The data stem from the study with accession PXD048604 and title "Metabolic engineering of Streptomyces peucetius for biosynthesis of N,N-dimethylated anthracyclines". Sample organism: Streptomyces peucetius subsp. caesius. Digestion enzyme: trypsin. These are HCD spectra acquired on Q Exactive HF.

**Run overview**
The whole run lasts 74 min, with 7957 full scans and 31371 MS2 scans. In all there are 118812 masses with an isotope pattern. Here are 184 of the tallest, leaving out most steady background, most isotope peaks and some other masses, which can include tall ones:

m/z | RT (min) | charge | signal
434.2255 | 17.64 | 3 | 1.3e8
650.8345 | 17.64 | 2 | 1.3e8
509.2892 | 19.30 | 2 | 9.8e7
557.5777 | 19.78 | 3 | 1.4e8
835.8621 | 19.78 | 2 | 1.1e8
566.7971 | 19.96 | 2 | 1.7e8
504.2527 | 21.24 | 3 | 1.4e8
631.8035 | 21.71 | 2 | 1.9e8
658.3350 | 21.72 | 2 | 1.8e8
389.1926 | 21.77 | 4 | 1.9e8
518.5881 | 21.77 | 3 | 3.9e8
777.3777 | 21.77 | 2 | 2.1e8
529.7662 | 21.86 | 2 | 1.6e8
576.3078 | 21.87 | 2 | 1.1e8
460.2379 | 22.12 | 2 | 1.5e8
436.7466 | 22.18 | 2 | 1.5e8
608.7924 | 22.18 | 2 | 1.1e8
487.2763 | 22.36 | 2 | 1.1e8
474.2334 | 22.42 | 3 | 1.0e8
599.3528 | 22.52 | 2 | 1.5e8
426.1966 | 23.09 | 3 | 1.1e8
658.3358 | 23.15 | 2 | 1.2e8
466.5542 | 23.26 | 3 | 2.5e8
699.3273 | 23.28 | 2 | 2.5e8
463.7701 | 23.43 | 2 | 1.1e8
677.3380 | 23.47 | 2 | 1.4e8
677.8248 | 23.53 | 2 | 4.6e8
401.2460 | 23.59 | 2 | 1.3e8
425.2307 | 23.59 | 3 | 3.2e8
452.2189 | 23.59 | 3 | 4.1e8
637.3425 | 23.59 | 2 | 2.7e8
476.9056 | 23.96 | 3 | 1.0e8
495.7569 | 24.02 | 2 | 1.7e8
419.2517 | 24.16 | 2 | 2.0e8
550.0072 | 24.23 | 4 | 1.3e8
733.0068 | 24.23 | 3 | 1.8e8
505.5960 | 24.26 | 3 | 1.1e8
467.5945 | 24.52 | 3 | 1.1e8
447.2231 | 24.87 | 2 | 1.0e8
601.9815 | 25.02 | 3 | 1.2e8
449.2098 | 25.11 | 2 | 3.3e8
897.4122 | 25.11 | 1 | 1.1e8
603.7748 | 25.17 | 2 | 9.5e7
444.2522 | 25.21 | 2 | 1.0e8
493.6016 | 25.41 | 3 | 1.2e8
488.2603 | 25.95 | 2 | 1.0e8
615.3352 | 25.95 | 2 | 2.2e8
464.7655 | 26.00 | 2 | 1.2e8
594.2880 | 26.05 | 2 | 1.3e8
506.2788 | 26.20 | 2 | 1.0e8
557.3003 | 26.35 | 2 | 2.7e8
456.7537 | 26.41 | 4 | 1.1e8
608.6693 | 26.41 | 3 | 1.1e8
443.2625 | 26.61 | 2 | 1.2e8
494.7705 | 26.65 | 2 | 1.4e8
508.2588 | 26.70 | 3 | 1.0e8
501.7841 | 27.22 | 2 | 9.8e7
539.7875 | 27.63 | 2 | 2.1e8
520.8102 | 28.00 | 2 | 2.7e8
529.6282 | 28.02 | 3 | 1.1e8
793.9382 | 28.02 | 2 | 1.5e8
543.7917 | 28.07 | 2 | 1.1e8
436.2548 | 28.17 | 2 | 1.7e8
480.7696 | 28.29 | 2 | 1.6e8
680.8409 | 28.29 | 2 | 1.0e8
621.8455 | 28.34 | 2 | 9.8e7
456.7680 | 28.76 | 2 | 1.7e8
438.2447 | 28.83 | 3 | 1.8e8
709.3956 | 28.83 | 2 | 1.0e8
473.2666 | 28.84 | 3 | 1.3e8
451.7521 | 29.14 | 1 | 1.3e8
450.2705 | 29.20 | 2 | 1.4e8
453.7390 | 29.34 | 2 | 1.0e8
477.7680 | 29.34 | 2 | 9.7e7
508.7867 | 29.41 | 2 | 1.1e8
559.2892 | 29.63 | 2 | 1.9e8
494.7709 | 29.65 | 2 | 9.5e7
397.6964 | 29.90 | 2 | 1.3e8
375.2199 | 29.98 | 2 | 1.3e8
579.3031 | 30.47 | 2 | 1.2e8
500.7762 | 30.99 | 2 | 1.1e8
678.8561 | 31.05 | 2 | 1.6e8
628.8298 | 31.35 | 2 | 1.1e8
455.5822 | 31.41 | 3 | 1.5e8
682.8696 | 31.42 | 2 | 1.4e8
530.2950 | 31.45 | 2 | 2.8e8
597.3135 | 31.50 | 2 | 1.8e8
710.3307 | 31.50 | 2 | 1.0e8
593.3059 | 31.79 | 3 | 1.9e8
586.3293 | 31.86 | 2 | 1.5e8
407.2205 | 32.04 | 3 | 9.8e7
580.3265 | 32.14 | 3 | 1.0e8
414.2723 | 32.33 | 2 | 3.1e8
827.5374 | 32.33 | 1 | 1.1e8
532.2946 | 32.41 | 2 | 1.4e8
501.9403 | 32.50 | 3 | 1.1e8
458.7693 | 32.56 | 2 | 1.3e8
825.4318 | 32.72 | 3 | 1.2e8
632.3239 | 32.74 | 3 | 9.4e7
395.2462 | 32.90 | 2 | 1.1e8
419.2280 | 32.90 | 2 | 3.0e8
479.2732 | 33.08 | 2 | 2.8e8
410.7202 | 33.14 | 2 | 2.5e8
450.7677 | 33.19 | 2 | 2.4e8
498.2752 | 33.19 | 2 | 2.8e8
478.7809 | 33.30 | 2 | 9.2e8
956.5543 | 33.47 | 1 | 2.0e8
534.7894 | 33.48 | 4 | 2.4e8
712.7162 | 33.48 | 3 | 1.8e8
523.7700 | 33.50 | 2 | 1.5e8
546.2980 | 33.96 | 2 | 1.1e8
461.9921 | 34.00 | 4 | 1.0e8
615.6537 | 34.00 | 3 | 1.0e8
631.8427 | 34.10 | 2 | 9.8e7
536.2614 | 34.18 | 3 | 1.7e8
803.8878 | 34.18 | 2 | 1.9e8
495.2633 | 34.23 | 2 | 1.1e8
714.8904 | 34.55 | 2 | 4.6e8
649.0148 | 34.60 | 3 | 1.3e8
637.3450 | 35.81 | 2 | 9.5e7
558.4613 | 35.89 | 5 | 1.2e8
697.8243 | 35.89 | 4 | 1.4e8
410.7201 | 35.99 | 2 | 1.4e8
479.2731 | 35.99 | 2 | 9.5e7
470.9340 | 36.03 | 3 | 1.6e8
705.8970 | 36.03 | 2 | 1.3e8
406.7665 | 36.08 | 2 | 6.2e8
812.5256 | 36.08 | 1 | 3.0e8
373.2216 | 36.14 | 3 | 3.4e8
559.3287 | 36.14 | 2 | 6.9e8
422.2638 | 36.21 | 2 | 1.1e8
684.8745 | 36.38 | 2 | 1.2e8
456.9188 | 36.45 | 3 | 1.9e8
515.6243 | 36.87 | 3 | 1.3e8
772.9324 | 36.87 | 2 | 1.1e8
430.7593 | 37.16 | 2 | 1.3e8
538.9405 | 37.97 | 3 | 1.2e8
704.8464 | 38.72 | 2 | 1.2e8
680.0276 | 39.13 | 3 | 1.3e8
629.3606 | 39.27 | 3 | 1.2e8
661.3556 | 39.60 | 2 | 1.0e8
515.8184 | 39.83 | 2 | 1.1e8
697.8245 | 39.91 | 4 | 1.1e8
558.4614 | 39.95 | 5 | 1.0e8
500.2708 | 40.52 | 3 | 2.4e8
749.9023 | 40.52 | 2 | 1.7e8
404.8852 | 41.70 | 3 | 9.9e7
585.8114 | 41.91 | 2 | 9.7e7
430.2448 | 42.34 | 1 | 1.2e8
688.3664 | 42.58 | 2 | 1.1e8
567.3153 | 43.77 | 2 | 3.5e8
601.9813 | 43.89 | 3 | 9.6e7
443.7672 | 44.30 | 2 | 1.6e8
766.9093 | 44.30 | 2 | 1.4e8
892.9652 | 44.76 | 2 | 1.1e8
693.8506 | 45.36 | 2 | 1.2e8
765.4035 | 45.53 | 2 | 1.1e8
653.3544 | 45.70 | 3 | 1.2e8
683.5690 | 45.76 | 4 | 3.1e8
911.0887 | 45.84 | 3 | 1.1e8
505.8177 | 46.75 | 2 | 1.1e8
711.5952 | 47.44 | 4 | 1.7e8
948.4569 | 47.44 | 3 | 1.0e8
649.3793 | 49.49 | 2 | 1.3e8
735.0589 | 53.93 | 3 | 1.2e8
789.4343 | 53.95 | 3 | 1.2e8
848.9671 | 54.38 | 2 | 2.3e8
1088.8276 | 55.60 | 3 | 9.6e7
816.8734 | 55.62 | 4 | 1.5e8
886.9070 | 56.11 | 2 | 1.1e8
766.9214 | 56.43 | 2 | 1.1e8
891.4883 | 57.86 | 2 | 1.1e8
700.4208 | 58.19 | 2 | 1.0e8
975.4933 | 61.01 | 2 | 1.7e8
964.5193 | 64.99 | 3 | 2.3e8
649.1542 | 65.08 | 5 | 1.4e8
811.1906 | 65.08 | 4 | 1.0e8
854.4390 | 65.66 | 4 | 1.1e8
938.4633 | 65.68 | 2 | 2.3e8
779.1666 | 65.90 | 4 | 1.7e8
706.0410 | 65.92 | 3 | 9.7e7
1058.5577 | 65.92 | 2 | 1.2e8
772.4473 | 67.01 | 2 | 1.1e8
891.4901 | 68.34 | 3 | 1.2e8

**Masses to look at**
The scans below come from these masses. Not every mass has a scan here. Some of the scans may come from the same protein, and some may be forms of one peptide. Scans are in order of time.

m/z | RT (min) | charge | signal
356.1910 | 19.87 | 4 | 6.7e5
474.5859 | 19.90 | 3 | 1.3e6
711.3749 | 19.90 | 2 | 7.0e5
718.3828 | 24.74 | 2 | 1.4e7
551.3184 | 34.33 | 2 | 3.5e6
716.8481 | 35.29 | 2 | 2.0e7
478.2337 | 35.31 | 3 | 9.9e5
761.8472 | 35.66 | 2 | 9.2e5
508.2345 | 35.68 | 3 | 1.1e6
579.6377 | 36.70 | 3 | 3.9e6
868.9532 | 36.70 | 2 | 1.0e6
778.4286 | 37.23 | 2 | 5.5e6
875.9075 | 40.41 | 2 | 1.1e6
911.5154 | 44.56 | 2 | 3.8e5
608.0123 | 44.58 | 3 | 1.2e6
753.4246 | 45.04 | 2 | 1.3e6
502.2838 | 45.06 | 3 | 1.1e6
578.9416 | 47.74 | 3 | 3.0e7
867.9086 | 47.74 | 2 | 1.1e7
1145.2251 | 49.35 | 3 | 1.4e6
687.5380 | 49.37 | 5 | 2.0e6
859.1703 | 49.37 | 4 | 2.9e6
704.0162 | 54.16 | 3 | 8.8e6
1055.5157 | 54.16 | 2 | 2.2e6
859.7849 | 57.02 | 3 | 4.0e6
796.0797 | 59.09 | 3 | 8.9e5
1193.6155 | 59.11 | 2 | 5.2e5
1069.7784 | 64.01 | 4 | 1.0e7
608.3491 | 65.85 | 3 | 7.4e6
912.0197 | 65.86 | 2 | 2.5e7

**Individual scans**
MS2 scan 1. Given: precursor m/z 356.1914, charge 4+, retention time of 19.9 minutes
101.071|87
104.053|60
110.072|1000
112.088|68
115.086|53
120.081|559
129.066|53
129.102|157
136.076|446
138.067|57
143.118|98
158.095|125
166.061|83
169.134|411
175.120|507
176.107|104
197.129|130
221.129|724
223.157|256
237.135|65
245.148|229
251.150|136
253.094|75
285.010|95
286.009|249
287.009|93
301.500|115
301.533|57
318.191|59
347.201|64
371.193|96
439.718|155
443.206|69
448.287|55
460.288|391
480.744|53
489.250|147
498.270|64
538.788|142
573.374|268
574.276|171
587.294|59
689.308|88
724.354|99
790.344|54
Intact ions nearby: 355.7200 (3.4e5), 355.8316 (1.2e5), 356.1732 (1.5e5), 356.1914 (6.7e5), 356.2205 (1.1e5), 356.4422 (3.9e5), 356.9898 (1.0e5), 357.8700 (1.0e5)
Peak identities:
immonium H 110.072
a2 221.129
immonium F 120.081
y1 175.120
internal-PV-CO 169.134
y4++ 245.148
y7++ 439.718
y8++ 489.250
y9++ 538.788
internal-PV 197.129
y1-NH3 158.095
y6-NH3 724.354
y6++ 371.193
internal-HD 253.094
immonium R-NH3 112.088
internal-VH 237.135
y5-NH3 587.294
y8-NH3++ 480.744
ID: TFPVVHHDGTRR
Posterior probability: 99%

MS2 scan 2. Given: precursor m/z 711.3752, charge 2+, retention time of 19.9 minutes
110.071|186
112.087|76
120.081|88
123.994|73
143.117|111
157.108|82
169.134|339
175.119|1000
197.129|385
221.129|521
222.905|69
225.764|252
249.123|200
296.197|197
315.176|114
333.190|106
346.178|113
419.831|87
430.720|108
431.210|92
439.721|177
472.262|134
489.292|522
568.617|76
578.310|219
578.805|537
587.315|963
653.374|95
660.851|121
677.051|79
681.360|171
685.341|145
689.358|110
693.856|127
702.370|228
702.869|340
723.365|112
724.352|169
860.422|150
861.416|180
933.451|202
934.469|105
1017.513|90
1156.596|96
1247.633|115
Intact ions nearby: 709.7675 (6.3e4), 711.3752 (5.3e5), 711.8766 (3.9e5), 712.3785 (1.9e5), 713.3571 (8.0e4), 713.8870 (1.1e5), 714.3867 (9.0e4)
Peak identities:
y1 175.119
y10++ 587.315
y10-NH3++ 578.805
y4 489.292
a2 221.129
internal-PV 197.129
parent-NH3++ 702.869
internal-PV-CO 169.134
parent-H2O++ 702.370
y10-H2O++ 578.310
b8 933.451
b2 249.123
internal-PVV 296.197
immonium H 110.071
y7-NH3 861.416
y7++ 439.721
y6-NH3 724.352
y7-H2O 860.422
internal-PVVHHD 685.341
y4-NH3 472.262
y11++ 660.851
b11 1247.633
internal-GTR 315.176
b3 346.178
y6-H2O 723.365
y7-H2O++ 430.720
y10-NH3 1156.596
y7-NH3++ 431.210
immonium F 120.081
y1-H2O 157.108
immonium R-NH3 112.087
ID: TFPVVHHDGTRR
Posterior probability: 99%

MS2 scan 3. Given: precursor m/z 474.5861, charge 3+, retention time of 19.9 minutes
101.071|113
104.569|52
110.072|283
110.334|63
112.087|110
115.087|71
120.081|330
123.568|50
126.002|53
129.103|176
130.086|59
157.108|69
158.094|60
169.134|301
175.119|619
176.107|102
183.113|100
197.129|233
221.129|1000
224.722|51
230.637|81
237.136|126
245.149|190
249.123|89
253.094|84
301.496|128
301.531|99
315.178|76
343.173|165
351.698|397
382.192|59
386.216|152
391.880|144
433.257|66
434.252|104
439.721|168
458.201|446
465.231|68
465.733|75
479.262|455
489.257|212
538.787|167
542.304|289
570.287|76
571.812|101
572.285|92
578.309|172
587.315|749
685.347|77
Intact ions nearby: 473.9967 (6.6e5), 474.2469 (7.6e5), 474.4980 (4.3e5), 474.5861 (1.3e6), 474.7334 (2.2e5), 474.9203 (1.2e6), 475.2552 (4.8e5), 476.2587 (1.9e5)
The same neutral mass as scan 1, at another charge and at about the same time. The peaks in common include that scan's y1, y4++, y7++, y8++ and y9++.
Peak identities:
a2 221.129
y10++ 587.315
y1 175.119
immonium F 120.081
internal-PV-CO 169.134
immonium H 110.072
internal-PV 197.129
y8++ 489.257
y4++ 245.149
y10-H2O++ 578.309
y7++ 439.721
y9++ 538.787
y10+++ 391.880
internal-VH 237.136
immonium R-NH3 112.087
b2 249.123
internal-HD 253.094
internal-GTR 315.178
y1-H2O 157.108
internal-PVVH 433.257
y1-NH3 158.094
ID: TFPVVHHDGTRR
Posterior probability: 99%

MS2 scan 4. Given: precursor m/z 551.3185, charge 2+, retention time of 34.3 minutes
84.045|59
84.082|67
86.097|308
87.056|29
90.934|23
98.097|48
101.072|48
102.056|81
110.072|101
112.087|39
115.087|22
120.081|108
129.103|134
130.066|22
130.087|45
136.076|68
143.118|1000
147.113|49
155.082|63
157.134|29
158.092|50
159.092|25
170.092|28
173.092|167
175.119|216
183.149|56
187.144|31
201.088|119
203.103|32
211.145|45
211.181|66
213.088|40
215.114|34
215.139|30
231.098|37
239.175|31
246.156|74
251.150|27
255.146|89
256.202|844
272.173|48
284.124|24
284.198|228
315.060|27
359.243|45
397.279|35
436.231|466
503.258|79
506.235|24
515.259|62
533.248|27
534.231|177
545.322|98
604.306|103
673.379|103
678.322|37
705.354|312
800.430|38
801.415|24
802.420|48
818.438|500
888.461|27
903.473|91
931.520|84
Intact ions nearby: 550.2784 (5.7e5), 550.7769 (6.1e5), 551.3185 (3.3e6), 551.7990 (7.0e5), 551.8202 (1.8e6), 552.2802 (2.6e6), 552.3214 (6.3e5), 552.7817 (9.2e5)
Peak identities:
a1 143.118
a2 256.202
y8 818.438
y7 705.354
immonium L/I 86.097
b2 284.198
y1 175.119
y6 604.306
y2-NH3 255.146
y9 931.520
y5 503.258
y1-NH3 158.092
y2 272.173
immonium R-NH3 112.087
y8-H2O 800.430
b3 397.279
internal-TT 203.103
internal-LT-CO 187.144
internal-LT 215.139
y8-NH3 801.415
ID: [Carbamidomethyl]-LLLTTGSSPR
Posterior probability: 85%
From: FAD-dependent oxidoreductase (OGH68_33295, A0ABY6IJ51)

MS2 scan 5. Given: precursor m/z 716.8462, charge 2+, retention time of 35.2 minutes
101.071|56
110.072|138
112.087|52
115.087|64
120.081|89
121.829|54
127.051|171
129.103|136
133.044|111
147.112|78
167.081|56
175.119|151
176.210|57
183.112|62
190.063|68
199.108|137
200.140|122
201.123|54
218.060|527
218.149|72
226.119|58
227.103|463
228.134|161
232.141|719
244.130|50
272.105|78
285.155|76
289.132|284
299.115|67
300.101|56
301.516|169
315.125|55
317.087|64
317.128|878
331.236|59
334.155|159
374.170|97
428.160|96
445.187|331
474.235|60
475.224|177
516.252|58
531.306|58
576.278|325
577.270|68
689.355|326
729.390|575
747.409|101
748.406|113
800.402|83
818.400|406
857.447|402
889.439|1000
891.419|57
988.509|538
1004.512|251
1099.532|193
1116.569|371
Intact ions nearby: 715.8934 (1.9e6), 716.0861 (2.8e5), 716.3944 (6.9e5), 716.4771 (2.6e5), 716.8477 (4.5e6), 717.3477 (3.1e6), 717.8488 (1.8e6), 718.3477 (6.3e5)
Peak identities:
y9 889.439
b3 317.128
y2 232.141
y10 988.509
b2 218.060
y8 818.400
y11 1116.569
b4 445.187
y7 689.355
y6 576.278
a3 289.132
y11-NH3 1099.532
y5 475.224
internal-VQ 228.134
y1 175.119
internal-VQ-CO 200.140
a1 133.044
b4-NH3 428.160
internal-GVQ 285.155
a2 190.063
b3-H2O 299.115
immonium Q 101.071
immonium R-NH3 112.087
ID: C[Carbamidomethyl]GVQVAEITGADGR
Posterior probability: 99%
From: FAD-dependent oxidoreductase (OGH68_33295, A0ABY6IJ51)

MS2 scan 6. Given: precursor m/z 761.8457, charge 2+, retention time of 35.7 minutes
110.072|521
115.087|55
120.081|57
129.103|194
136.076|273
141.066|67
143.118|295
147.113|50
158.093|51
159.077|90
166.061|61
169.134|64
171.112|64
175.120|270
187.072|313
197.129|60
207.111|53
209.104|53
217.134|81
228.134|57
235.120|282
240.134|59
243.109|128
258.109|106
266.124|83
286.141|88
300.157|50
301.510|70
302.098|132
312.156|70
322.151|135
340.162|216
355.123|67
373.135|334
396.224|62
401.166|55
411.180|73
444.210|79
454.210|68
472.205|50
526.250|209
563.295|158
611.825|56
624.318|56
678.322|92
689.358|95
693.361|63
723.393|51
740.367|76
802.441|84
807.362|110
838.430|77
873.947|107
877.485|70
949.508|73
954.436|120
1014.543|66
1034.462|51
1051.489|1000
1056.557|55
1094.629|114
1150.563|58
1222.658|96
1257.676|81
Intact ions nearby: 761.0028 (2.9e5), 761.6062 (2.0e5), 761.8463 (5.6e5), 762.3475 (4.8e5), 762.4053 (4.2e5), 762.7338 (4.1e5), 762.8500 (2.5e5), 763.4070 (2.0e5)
Peak identities:
y8 1051.489
b4 373.135
b2 187.072
y1 175.120
y8++ 526.250
y4 563.295
internal-DAD 302.098
y7 954.436
y6 807.362
b3 258.109
y5 678.322
a2 159.077
internal-ADV 286.141
a5 444.210
internal-DVP 312.156
b4-H2O 355.123
y9 1150.563
immonium F 120.081
internal-DADV 401.166
y8-NH3 1034.462
y1-NH3 158.093
b5 472.205
ID: ADADVPFEDMKER
Posterior probability: 99%

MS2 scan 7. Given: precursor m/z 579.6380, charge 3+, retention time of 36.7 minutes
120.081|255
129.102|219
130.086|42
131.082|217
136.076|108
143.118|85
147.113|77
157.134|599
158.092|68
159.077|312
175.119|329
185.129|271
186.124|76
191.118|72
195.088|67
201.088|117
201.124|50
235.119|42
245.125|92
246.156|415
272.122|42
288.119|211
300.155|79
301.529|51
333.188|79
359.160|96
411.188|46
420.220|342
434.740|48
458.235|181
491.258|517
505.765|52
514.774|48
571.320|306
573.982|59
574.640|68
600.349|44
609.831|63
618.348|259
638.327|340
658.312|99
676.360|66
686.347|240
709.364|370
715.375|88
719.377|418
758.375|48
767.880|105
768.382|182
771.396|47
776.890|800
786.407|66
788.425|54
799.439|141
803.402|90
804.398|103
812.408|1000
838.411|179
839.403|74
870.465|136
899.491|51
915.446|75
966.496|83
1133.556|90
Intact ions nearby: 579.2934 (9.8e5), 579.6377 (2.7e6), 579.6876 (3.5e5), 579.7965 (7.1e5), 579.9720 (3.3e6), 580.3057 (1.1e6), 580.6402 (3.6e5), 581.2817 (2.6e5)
Peak identities: -
ID: not identified

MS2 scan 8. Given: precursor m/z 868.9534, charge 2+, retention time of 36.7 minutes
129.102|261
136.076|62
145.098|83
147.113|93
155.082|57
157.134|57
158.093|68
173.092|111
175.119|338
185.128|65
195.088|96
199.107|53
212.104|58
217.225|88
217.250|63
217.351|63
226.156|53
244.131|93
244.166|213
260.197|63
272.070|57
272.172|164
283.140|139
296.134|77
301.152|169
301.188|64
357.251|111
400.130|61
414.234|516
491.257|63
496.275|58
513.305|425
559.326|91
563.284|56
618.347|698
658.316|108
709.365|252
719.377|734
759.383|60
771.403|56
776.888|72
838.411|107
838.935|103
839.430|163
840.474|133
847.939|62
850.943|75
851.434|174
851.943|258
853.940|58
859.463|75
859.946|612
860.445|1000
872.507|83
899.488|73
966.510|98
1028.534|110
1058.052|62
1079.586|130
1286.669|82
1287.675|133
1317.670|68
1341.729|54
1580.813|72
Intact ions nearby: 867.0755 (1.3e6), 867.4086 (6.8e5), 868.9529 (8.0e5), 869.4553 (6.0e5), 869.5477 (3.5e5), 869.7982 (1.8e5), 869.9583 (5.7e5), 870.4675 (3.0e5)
Peak identities: -
ID: unidentified

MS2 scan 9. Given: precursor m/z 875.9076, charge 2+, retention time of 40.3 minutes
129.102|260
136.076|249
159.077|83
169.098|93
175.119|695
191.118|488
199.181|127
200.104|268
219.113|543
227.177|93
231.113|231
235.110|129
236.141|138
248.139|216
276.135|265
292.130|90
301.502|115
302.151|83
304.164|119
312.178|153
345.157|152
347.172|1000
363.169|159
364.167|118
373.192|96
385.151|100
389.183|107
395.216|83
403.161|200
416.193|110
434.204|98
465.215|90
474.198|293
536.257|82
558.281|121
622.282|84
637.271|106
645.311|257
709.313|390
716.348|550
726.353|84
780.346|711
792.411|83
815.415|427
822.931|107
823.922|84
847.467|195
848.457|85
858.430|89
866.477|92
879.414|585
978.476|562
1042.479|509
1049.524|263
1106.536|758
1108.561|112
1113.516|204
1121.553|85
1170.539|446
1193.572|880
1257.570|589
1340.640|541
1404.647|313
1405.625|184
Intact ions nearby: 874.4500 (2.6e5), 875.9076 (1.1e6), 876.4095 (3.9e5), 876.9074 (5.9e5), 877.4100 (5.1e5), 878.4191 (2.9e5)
Peak identities:
b3 347.172
y11-CH4SO 1193.572
y10-CH4SO 1106.536
y6 780.346
y1 175.119
y11 1257.570
y7 879.414
y8-CH4SO 978.476
y6-CH4SO 716.348
b2 219.113
y12-CH4SO 1340.640
a2 191.118
y10 1170.539
y7-CH4SO 815.415
y5 709.313
y12 1404.647
internal-AQ 200.104
internal-QF 276.135
y9-CH4SO 1049.524
y5-CH4SO 645.311
immonium Y 136.076
internal-QF-CO 248.139
y9 1113.516
internal-QFS 363.169
y2 312.178
internal-QFS-H2O 345.157
internal-FS 235.110
y4-CH4SO 558.281
internal-AQFS 434.204
internal-FSG 292.130
y4 622.282
y3-CH4SO 395.216
internal-AS 159.077
ID: FAQFSGAYVASYM[Oxidation]HR
Posterior probability: 99%

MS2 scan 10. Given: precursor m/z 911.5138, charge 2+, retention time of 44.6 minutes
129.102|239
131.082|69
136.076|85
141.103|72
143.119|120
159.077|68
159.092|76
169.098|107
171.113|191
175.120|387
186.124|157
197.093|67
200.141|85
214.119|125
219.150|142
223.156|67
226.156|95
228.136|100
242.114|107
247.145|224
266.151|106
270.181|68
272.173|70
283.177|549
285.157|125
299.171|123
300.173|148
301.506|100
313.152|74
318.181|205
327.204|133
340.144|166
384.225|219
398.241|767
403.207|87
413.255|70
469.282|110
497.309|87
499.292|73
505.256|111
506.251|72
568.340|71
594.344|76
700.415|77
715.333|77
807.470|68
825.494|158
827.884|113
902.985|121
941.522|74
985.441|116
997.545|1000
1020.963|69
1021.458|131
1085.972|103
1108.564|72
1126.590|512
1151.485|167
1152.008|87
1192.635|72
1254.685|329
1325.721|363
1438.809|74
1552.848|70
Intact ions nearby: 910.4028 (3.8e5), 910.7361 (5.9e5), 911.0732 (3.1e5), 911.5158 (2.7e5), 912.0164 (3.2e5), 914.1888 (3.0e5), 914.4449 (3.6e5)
Peak identities:
y11 997.545
internal-AVNL 398.241
y12 1126.590
y1 175.120
y14 1325.721
y13 1254.685
b4 384.225
b2 171.113
b8 825.494
internal-VN-CO 186.124
internal-VNL 327.204
internal-VN 214.119
internal-AVN 285.157
internal-NLA 299.171
a2 143.119
internal-PA 169.098
internal-NL 228.136
y5 403.207
b5 497.309
internal-AK 200.141
y8 700.415
y15 1438.809
internal-PA-CO 141.103
y12-H2O 1108.564
b6 568.340
y16 1552.848
b8-H2O 807.470
b3 270.181
ID: VAVNLAKEPAEIALGGGGR
Posterior probability: 99%

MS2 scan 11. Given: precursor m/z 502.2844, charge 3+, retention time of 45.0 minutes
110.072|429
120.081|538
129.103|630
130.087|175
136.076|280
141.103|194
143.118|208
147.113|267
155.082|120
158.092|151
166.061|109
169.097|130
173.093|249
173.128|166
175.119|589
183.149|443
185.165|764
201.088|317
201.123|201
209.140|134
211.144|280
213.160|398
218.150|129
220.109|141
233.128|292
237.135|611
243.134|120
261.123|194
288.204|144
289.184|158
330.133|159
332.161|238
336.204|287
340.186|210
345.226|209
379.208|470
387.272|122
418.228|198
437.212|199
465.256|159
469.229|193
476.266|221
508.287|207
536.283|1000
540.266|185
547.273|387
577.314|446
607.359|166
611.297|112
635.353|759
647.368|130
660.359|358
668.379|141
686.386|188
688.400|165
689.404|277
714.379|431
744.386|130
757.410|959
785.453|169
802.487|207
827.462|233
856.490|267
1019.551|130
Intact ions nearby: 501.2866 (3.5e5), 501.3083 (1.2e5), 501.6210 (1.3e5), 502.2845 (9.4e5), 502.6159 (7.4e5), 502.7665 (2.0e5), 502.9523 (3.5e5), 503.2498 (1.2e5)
Peak identities:
b5 536.283
y7 757.410
b6 635.353
y1-H2O 129.103
b2 237.135
y7++ 379.208
immonium H 110.072
y5 547.273
y6 660.359
b4++ 233.128
b3 336.204
y1 147.113
internal-PLE 340.186
a5 508.287
y2-NH3 201.123
internal-HVEA 437.212
y4 418.228
internal-PLEE 469.229
internal-PLEEA 540.266
y1-NH3 130.087
a6 607.359
internal-EEA 330.133
y3 289.184
a2 209.140
y2 218.150
ID: VHVEAVLPLEEAAK
Posterior probability: 99%

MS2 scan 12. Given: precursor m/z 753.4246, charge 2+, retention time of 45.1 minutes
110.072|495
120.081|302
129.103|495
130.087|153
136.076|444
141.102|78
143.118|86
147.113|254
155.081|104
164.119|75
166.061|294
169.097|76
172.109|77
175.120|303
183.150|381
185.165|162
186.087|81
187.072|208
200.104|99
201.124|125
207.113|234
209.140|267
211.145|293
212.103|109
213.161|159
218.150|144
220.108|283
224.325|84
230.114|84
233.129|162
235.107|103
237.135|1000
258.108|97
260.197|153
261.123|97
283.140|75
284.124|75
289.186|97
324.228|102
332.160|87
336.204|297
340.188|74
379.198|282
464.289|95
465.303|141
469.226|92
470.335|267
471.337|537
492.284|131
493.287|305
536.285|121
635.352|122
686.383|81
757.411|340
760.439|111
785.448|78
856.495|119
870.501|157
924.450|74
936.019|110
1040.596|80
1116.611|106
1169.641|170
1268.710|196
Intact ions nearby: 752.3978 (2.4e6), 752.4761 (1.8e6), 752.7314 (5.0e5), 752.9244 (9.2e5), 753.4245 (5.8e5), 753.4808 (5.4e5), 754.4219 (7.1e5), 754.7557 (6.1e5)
Peak identities:
b2 237.135
y1-H2O 129.103
immonium H 110.072
y7 757.411
b3 336.204
a2 209.140
y1 147.113
y12 1268.710
y11 1169.641
y8 870.501
y1-NH3 130.087
y2 218.150
y2-NH3 201.124
b6 635.352
b5 536.285
internal-LPL 324.228
y3 289.186
y10 1040.596
internal-PLE 340.188
ID: VHVEAVLPLEEAAK isolated at M+1
Posterior probability: 99%

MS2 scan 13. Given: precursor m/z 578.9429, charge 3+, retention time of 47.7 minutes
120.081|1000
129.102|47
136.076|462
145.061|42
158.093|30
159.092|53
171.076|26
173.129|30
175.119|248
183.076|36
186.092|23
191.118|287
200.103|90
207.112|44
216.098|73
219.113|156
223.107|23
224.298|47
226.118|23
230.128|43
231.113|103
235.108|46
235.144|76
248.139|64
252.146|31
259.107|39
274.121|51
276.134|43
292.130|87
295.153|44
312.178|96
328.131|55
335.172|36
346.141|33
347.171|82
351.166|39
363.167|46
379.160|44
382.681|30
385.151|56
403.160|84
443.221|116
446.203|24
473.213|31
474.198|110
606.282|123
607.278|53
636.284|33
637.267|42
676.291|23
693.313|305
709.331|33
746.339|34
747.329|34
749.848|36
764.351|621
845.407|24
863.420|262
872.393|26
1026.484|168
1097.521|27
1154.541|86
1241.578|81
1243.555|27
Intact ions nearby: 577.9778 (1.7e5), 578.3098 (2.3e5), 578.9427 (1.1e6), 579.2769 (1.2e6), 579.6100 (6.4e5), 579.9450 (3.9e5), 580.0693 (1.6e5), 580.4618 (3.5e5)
Compared with scan 9, this peptide measures about 15.99 Da lighter. Shared peaks include that scan's b2, b3, y1 and y2. Shifted by that mass: that scan's y4 to 606.282, y5 to 693.313, y6 to 764.351, y7 to 863.420, y9 to 1097.521.
Peak identities:
immonium F 120.081
y6 764.351
immonium Y 136.076
y5 693.313
a2 191.118
y7 863.420
y1 175.119
y8 1026.484
b2 219.113
y4 606.282
y3 443.221
y2 312.178
internal-AQ 200.103
internal-FSG 292.130
y10 1154.541
b3 347.171
y11 1241.578
internal-SGA 216.098
internal-QF-CO 248.139
internal-FSG-H2O 274.121
internal-QFS 363.167
internal-FS 235.108
internal-SGAY 379.160
internal-FS-CO 207.112
y2-NH3 295.153
internal-QF 276.134
internal-SG 145.061
y13-H2O++ 749.848
y6-NH3 747.329
y6-H2O 746.339
b7 709.331
y6++ 382.681
y1-NH3 158.093
y9 1097.521
b8 872.393
y7-H2O 845.407
y5-NH3 676.291
ID: FAQFSGAYVASYMHR
Posterior probability: 99%

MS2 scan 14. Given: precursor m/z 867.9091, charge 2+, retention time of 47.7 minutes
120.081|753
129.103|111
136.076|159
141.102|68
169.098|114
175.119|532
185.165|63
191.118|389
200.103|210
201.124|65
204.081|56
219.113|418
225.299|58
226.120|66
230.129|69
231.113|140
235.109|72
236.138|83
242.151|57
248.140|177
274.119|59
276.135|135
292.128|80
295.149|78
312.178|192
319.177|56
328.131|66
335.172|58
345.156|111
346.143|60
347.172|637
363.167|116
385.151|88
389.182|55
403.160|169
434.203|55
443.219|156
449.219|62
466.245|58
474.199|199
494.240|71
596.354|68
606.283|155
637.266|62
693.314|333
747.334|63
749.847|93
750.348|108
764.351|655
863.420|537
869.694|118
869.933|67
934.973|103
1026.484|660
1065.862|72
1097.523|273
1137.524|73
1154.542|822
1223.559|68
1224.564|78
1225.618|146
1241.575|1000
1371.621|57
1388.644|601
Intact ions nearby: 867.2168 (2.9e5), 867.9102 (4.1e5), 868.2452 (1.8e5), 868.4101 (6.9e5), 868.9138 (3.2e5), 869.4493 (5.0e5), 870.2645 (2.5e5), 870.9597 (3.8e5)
The same neutral mass as scan 13, at another charge and at about the same time. The peaks in common include scan 13's y4, y5, y6, y7, y8, y9, y10 and y11.
Peak identities:
y11 1241.575
y10 1154.542
immonium F 120.081
y8 1026.484
y6 764.351
b3 347.172
y12 1388.644
y7 863.420
y1 175.119
b2 219.113
a2 191.118
y5 693.314
y9 1097.523
internal-AQ 200.103
y2 312.178
internal-QF-CO 248.140
immonium Y 136.076
y3 443.219
y4 606.283
internal-QF 276.135
internal-QFS 363.167
internal-QFS-H2O 345.156
y13-NH3++ 750.348
y13-H2O++ 749.847
internal-FSG 292.128
y11-H2O isotope 1224.564
y2-NH3 295.149
y10-NH3 1137.524
internal-FS 235.109
b4 494.240
y11-H2O 1223.559
internal-FSG-H2O 274.119
a4 466.245
y12-NH3 1371.621
a3 319.177
internal-AQFS 434.203
ID: FAQFSGAYVASYMHR
Posterior probability: 99%

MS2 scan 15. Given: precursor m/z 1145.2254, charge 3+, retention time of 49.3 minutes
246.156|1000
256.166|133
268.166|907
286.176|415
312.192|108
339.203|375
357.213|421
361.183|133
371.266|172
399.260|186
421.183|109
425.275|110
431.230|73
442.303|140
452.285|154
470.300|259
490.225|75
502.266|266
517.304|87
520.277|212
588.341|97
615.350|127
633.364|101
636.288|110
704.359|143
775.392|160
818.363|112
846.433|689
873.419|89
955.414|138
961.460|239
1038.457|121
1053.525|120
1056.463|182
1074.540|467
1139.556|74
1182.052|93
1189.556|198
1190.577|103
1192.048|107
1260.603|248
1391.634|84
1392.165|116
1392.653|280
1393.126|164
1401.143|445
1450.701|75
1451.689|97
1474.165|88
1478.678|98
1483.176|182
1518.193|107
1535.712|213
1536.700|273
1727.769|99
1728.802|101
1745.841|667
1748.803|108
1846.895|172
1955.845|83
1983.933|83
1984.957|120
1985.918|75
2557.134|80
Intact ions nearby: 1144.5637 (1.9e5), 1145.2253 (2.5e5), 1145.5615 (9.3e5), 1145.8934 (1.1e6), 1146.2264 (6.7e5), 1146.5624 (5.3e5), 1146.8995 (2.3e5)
Peak identities:
y2 246.156
b3-H2O 268.166
y8 846.433
y17 1745.841
y10 1074.540
y26++ 1401.143
internal-TALA 357.213
b3 286.176
y26-NH3++ 1392.653
b5 470.300
y12 1260.603
y9 961.460
y15 1535.712
y11 1189.556
b4 399.260
y18 1846.895
a4 371.266
y7 775.392
b5-H2O 452.285
y6 704.359
a5 442.303
internal-ALA 256.166
y3 361.183
b6-H2O 615.350
b10 1053.525
y26-H2O++ 1392.165
internal-PYHHT 636.288
internal-PEGH 421.183
internal-TPI 312.192
y28++ 1518.193
y17-NH3 1728.802
b6 633.364
y14 1478.678
y22-H2O++ 1182.052
y17++ 873.419
y27-NH3++ 1474.165
y13 1391.634
y19 1983.933
y4 490.225
b13 1450.701
parent-NH3+++ 1139.556
ID: LTALAYPEGHPYHHTPIGSMADLDAATLEDAR
Posterior probability: 99%

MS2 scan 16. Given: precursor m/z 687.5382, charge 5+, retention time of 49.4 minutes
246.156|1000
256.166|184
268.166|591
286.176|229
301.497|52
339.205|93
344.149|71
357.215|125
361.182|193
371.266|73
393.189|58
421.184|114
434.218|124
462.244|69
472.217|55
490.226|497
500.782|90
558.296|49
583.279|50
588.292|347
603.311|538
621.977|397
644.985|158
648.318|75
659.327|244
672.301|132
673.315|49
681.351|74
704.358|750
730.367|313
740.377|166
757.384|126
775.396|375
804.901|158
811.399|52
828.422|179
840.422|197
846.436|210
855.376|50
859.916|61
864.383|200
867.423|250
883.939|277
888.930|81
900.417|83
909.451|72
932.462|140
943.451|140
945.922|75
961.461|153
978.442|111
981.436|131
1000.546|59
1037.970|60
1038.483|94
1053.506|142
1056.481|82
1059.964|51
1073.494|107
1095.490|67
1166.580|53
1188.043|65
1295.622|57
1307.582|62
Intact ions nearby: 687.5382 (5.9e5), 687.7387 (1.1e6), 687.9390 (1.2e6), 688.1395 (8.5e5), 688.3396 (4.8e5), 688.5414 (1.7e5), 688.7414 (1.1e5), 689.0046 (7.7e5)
Same neutral mass as scan 15, at another charge and at about the same time. Shared peaks include scan 15's b3, y2, y3, y4, y6, y7, y8 and y9.
Peak identities:
y2 246.156
y6 704.358
b3-H2O 268.166
y5 603.311
y4 490.226
y7 775.396
b3 286.176
y8 846.436
y3 361.182
internal-ALA 256.166
y8-H2O 828.422
y9 961.461
y9-H2O 943.451
y7-H2O 757.384
internal-TALA 357.215
internal-PEGH 421.184
y4-H2O 472.217
ID: LTALAYPEGHPYHHTPIGSMADLDAATLEDAR
Posterior probability: 90%

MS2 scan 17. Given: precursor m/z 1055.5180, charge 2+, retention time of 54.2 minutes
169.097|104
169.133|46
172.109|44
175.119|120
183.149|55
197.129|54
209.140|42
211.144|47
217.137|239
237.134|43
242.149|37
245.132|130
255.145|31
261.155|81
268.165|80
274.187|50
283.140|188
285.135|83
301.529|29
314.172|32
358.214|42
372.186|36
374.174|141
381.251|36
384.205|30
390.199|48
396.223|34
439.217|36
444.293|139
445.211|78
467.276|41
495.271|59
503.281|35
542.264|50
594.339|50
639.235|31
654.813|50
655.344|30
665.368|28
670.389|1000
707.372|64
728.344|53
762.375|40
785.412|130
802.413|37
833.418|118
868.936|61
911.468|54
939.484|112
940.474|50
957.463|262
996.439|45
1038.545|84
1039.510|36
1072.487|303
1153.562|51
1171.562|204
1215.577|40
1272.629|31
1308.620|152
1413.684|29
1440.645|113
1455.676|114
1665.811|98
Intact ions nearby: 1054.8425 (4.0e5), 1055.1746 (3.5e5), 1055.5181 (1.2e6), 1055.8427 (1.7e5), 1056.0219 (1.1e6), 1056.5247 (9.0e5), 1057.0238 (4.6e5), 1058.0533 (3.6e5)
Peak identities:
y6 670.389
y10 1072.487
y9 957.463
a2 217.137
y11 1171.562
y12 1308.620
b3 374.174
y4 444.293
b2 245.132
y7 785.412
y1 175.119
y15++ 833.418
y13 1455.676
b13 1440.645
b8 939.484
internal-AP 169.097
y15 1665.811
b9 1038.545
internal-FH 285.135
b4 445.211
y16++ 868.936
internal-PIFH 495.271
internal-PI-CO 183.149
y13++ 728.344
b10 1153.562
y2 274.187
internal-PIFHV 594.339
y12++ 654.813
b5 542.264
internal-PI 211.144
internal-HV 237.134
internal-PIF 358.214
internal-HV-CO 209.140
b7 802.413
internal-IEA 314.172
b6 655.344
internal-FHV 384.205
ID: MIEAPIFHVN[Deamidated]GDDPEAVVR
Posterior probability: 99%

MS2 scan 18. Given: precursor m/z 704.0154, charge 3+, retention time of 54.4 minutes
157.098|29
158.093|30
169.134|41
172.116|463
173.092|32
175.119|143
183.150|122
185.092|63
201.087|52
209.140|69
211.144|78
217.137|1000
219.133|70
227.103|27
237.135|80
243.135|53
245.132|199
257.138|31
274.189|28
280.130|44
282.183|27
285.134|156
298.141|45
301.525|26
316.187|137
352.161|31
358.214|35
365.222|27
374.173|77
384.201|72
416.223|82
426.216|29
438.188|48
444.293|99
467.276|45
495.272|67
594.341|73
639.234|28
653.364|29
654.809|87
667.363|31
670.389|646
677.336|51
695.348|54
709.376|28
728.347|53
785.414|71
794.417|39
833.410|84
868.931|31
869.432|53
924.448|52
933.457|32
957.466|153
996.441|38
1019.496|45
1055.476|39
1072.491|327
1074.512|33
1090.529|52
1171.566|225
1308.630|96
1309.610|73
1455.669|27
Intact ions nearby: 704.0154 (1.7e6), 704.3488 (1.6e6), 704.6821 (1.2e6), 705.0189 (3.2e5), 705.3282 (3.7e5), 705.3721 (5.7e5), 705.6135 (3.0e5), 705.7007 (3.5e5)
The same neutral mass as scan 17, at another charge and at about the same time. The peaks in common include that scan's y10, y11, y12, y12++, y13, y13++, y15++ and y16++.
Peak identities:
a2 217.137
y6 670.389
y10 1072.491
y11 1171.566
b2 245.132
internal-FH 285.134
y9 957.466
y1 175.119
internal-PI-CO 183.150
y4 444.293
y12 1308.630
y12++ 654.809
y15++ 833.410
internal-HV 237.135
internal-PI 211.144
b3 374.173
internal-PIFHV 594.341
y7-H2O++ 384.201
y7 785.414
internal-HV-CO 209.140
internal-PIFH 495.272
y16++ isotope 869.432
y13++ 728.347
internal-IE 243.135
internal-EA 201.087
y17-H2O++ 924.448
internal-EAP 298.141
internal-EAP-H2O 280.130
y10-NH3 1055.476
internal-PIF 358.214
y17++ 933.457
internal-EA-CO 173.092
y16++ 868.931
internal-HVN[Deamidated] 352.161
internal-FH-CO 257.138
y1-NH3 158.093
y6-NH3 653.364
y2 274.189
y13 1455.669
internal-PE 227.103
internal-API 282.183
ID: MIEAPIFHVN[Deamidated]GDDPEAVVR
Posterior probability: 99%

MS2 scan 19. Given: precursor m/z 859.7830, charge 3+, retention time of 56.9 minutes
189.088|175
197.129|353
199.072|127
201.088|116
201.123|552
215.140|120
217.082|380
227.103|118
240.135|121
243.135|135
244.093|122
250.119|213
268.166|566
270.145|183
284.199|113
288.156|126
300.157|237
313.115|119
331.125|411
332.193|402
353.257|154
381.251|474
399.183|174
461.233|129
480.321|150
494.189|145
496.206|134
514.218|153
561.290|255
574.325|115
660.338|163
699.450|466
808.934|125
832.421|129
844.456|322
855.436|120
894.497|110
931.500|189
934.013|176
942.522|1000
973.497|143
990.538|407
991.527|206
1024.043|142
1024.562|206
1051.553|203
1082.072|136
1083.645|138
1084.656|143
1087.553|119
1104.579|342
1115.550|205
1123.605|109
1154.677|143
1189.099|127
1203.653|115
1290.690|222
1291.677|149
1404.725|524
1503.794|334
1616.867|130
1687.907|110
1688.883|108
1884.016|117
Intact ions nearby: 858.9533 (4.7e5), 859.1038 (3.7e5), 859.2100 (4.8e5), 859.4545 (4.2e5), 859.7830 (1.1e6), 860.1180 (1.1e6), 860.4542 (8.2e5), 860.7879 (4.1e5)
Peak identities:
y17++ 942.522
internal-PVA 268.166
b2 201.123
y12 1404.725
internal-PVAL 381.251
internal-SEN 331.125
y8 990.538
y3 332.193
internal-SE 217.082
internal-PV 197.129
y9 1104.579
y13 1503.794
y15++ 844.456
internal-IEG 300.157
y11 1290.690
b3-H2O 270.145
y17-NH3++ 934.013
internal-SE-CO 189.088
b4-H2O 399.183
b5-NH3 514.218
internal-PVALV 480.321
internal-SENY 494.189
y8-NH3 973.497
y18++ 1024.043
internal-IE 243.135
y14 1616.867
y4 461.233
internal-SE-H2O 199.072
y21++ 1189.099
b3 288.156
y14++ 808.934
internal-EN 244.093
internal-IE-CO 215.140
internal-SEN-H2O 313.115
y9-NH3 1087.553
y17 1884.016
y10 1203.653
y5 574.325
internal-VAL 284.199
y15 1687.907
ID: SLSENYPVALVNSVNPYRIEGQK
Posterior probability: 99%

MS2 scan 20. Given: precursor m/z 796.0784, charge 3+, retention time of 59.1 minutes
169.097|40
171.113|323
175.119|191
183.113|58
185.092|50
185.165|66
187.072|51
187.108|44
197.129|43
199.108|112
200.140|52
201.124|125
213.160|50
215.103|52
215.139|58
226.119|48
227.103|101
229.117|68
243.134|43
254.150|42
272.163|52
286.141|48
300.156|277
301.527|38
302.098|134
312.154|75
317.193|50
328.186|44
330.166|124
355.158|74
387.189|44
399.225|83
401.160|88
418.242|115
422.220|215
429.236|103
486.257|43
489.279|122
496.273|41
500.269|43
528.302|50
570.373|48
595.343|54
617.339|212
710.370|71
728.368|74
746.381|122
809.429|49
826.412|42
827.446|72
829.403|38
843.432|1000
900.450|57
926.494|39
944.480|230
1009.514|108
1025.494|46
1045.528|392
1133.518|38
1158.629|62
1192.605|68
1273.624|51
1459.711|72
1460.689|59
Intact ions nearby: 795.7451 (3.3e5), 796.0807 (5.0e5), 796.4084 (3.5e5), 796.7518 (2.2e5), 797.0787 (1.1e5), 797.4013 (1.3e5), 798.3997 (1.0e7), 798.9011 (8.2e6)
Peak identities:
y8 843.432
y10 1045.528
b2 171.113
b3 300.156
y9 944.480
y8++ 422.220
y6 617.339
y1 175.119
internal-GED 302.098
internal-VT 201.124
internal-EVT 330.166
y5 489.279
y7 746.381
y4 418.242
internal-TP 199.108
internal-VTLD 429.236
internal-PE 227.103
b4 399.225
internal-EVT-H2O 312.154
y7-H2O 728.368
b8 827.446
y14 1459.711
b7-H2O 710.370
internal-EV 229.117
internal-TL 215.139
internal-VT-H2O 183.113
b6-H2O 595.343
internal-DV 215.103
a3 272.163
internal-GE 187.072
y3 317.193
internal-VGE 286.141
internal-LDV 328.186
internal-DV-CO 187.108
b5 500.269
internal-LE 243.134
internal-TL-H2O 197.129
y8-NH3 826.412
ID: GLEVTLDVVGEDITTPEQATAAR isolated at M+1
Posterior probability: 99%

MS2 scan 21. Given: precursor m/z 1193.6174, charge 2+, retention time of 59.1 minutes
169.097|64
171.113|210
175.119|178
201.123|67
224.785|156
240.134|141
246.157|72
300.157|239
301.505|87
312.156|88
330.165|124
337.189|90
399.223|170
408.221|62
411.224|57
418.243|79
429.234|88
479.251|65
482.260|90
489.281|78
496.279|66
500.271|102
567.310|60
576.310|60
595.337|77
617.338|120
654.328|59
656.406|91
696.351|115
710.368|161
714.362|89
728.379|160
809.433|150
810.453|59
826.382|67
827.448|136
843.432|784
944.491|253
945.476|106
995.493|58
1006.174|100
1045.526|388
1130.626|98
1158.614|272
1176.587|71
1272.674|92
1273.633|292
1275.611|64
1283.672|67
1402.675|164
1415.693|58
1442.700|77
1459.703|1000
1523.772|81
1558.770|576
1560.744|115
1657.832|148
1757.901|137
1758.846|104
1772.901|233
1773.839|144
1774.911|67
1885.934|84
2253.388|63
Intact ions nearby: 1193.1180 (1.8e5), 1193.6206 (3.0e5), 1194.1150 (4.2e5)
Peak identities:
y14 1459.703
y8 843.432
y15 1558.770
y10 1045.526
y12 1273.633
y11 1158.614
y9 944.491
b3 300.157
y17 1772.901
b2 171.113
y1 175.119
b4 399.223
y13 1402.675
b7-H2O 710.368
b7 728.379
b8-H2O 809.433
y16 1657.832
b8 827.448
internal-EVT 330.165
y6 617.338
b5 500.271
b5-H2O 482.260
internal-VTLD 429.234
internal-EVT-H2O 312.156
y18 1885.934
y4 418.243
y5 489.281
b6-H2O 595.337
y14-NH3 1442.700
y2 246.157
internal-VT 201.123
ID: GLEVTLDVVGEDITTPEQATAAR isolated at M+1
Posterior probability: 99%

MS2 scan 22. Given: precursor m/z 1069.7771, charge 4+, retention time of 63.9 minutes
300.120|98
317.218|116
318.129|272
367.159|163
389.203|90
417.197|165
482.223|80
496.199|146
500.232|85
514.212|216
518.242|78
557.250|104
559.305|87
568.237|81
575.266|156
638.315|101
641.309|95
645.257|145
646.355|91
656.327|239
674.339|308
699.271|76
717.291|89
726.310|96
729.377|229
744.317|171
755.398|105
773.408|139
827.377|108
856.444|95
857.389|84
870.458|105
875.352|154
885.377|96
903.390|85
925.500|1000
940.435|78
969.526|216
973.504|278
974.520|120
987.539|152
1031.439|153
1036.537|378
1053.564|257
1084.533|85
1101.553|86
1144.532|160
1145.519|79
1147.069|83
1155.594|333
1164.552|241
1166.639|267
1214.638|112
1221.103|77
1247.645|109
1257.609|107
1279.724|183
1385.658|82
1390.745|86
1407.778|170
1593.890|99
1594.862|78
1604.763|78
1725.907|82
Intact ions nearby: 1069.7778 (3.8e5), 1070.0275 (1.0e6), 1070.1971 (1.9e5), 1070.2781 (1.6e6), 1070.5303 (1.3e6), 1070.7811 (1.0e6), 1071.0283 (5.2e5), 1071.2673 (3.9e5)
Peak identities: -
ID: none found

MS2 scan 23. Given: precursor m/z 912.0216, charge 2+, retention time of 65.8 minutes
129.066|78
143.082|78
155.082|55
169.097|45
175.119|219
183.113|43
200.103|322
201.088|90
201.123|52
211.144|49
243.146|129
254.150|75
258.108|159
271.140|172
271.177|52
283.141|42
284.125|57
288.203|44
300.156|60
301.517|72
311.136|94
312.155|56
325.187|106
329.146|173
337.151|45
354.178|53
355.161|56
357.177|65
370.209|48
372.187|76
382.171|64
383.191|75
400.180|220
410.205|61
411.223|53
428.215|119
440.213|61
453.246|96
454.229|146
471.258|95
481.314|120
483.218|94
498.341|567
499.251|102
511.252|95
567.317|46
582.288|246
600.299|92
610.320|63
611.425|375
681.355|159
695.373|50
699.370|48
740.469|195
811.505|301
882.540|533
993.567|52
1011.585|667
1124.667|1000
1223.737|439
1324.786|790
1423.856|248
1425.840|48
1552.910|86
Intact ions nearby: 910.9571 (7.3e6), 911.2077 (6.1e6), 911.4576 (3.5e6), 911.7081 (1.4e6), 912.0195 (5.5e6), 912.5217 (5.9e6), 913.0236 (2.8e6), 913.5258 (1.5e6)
Peak identities:
y10 1124.667
y12 1324.786
y9 1011.585
y4 498.341
y8 882.540
y11 1223.737
y5 611.425
b3 200.103
y7 811.505
y13 1423.856
b7-H2O 582.288
b5 400.180
y1 175.119
y6 740.469
internal-AGAE 329.146
b4 271.140
internal-GAE 258.108
b8-H2O 681.355
a4 243.146
y4-NH3 481.314
b6 499.251
a6 471.258
b7 600.299
internal-AE 201.088
y14 1552.910
internal-AG 129.066
b2 143.082
a5 372.187
internal-GAEV 357.177
b5-H2O 382.171
internal-AEV 300.156
internal-AELP 411.223
internal-VT 201.123
y2-NH3 271.177
y9-H2O 993.567
internal-LP 211.144
b8 699.370
y2 288.203
internal-VT-H2O 183.113
ID: AAGAEVTVLEAAELPLLR
Posterior probability: 99%
From: FAD-dependent oxidoreductase (OGH68_33295, A0ABY6IJ51)

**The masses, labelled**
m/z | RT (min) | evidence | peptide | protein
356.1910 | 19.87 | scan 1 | TFPVVHHDGTRR | -
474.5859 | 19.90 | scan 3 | TFPVVHHDGTRR | -
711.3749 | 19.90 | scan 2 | TFPVVHHDGTRR | -
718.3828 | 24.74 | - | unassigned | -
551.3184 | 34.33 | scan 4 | [Carbamidomethyl]-LLLTTGSSPR | FAD-dependent oxidoreductase (A0ABY6IJ51)
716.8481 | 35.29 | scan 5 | C[Carbamidomethyl]GVQVAEITGADGR | FAD-dependent oxidoreductase (A0ABY6IJ51)
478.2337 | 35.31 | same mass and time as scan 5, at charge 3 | C[Carbamidomethyl]GVQVAEITGADGR | FAD-dependent oxidoreductase (A0ABY6IJ51)
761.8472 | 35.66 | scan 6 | ADADVPFEDMKER | -
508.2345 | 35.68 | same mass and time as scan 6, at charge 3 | ADADVPFEDMKER | -
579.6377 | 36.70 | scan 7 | unassigned | -
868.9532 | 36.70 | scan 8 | unassigned | -
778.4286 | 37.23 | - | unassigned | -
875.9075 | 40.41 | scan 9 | FAQFSGAYVASYM[Oxidation]HR | -
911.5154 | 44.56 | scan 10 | VAVNLAKEPAEIALGGGGR | -
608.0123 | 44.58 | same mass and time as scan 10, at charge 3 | VAVNLAKEPAEIALGGGGR | -
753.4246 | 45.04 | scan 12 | VHVEAVLPLEEAAK isolated at M+1 | -
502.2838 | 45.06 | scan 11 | VHVEAVLPLEEAAK | -
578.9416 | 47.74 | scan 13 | FAQFSGAYVASYMHR | -
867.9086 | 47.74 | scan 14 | FAQFSGAYVASYMHR | -
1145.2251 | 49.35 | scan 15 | LTALAYPEGHPYHHTPIGSMADLDAATLEDAR | -
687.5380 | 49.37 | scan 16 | LTALAYPEGHPYHHTPIGSMADLDAATLEDAR | -
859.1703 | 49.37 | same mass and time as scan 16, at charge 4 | LTALAYPEGHPYHHTPIGSMADLDAATLEDAR | -
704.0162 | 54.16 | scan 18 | MIEAPIFHVN[Deamidated]GDDPEAVVR | -
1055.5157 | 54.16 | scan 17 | MIEAPIFHVN[Deamidated]GDDPEAVVR | -
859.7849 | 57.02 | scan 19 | SLSENYPVALVNSVNPYRIEGQK | -
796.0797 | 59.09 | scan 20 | GLEVTLDVVGEDITTPEQATAAR isolated at M+1 | -
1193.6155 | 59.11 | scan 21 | GLEVTLDVVGEDITTPEQATAAR isolated at M+1 | -
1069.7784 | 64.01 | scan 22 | unassigned | -
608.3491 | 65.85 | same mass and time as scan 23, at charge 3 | AAGAEVTVLEAAELPLLR | FAD-dependent oxidoreductase (A0ABY6IJ51)
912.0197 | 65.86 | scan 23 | AAGAEVTVLEAAELPLLR | FAD-dependent oxidoreductase (A0ABY6IJ51)

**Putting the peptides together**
- Scans 4, 5 and 23: 3 peptides of FAD-dependent oxidoreductase (OGH68_33295, A0ABY6IJ51). These scans cover residues 106-115, 167-184 and 207-220 of its 409 residues.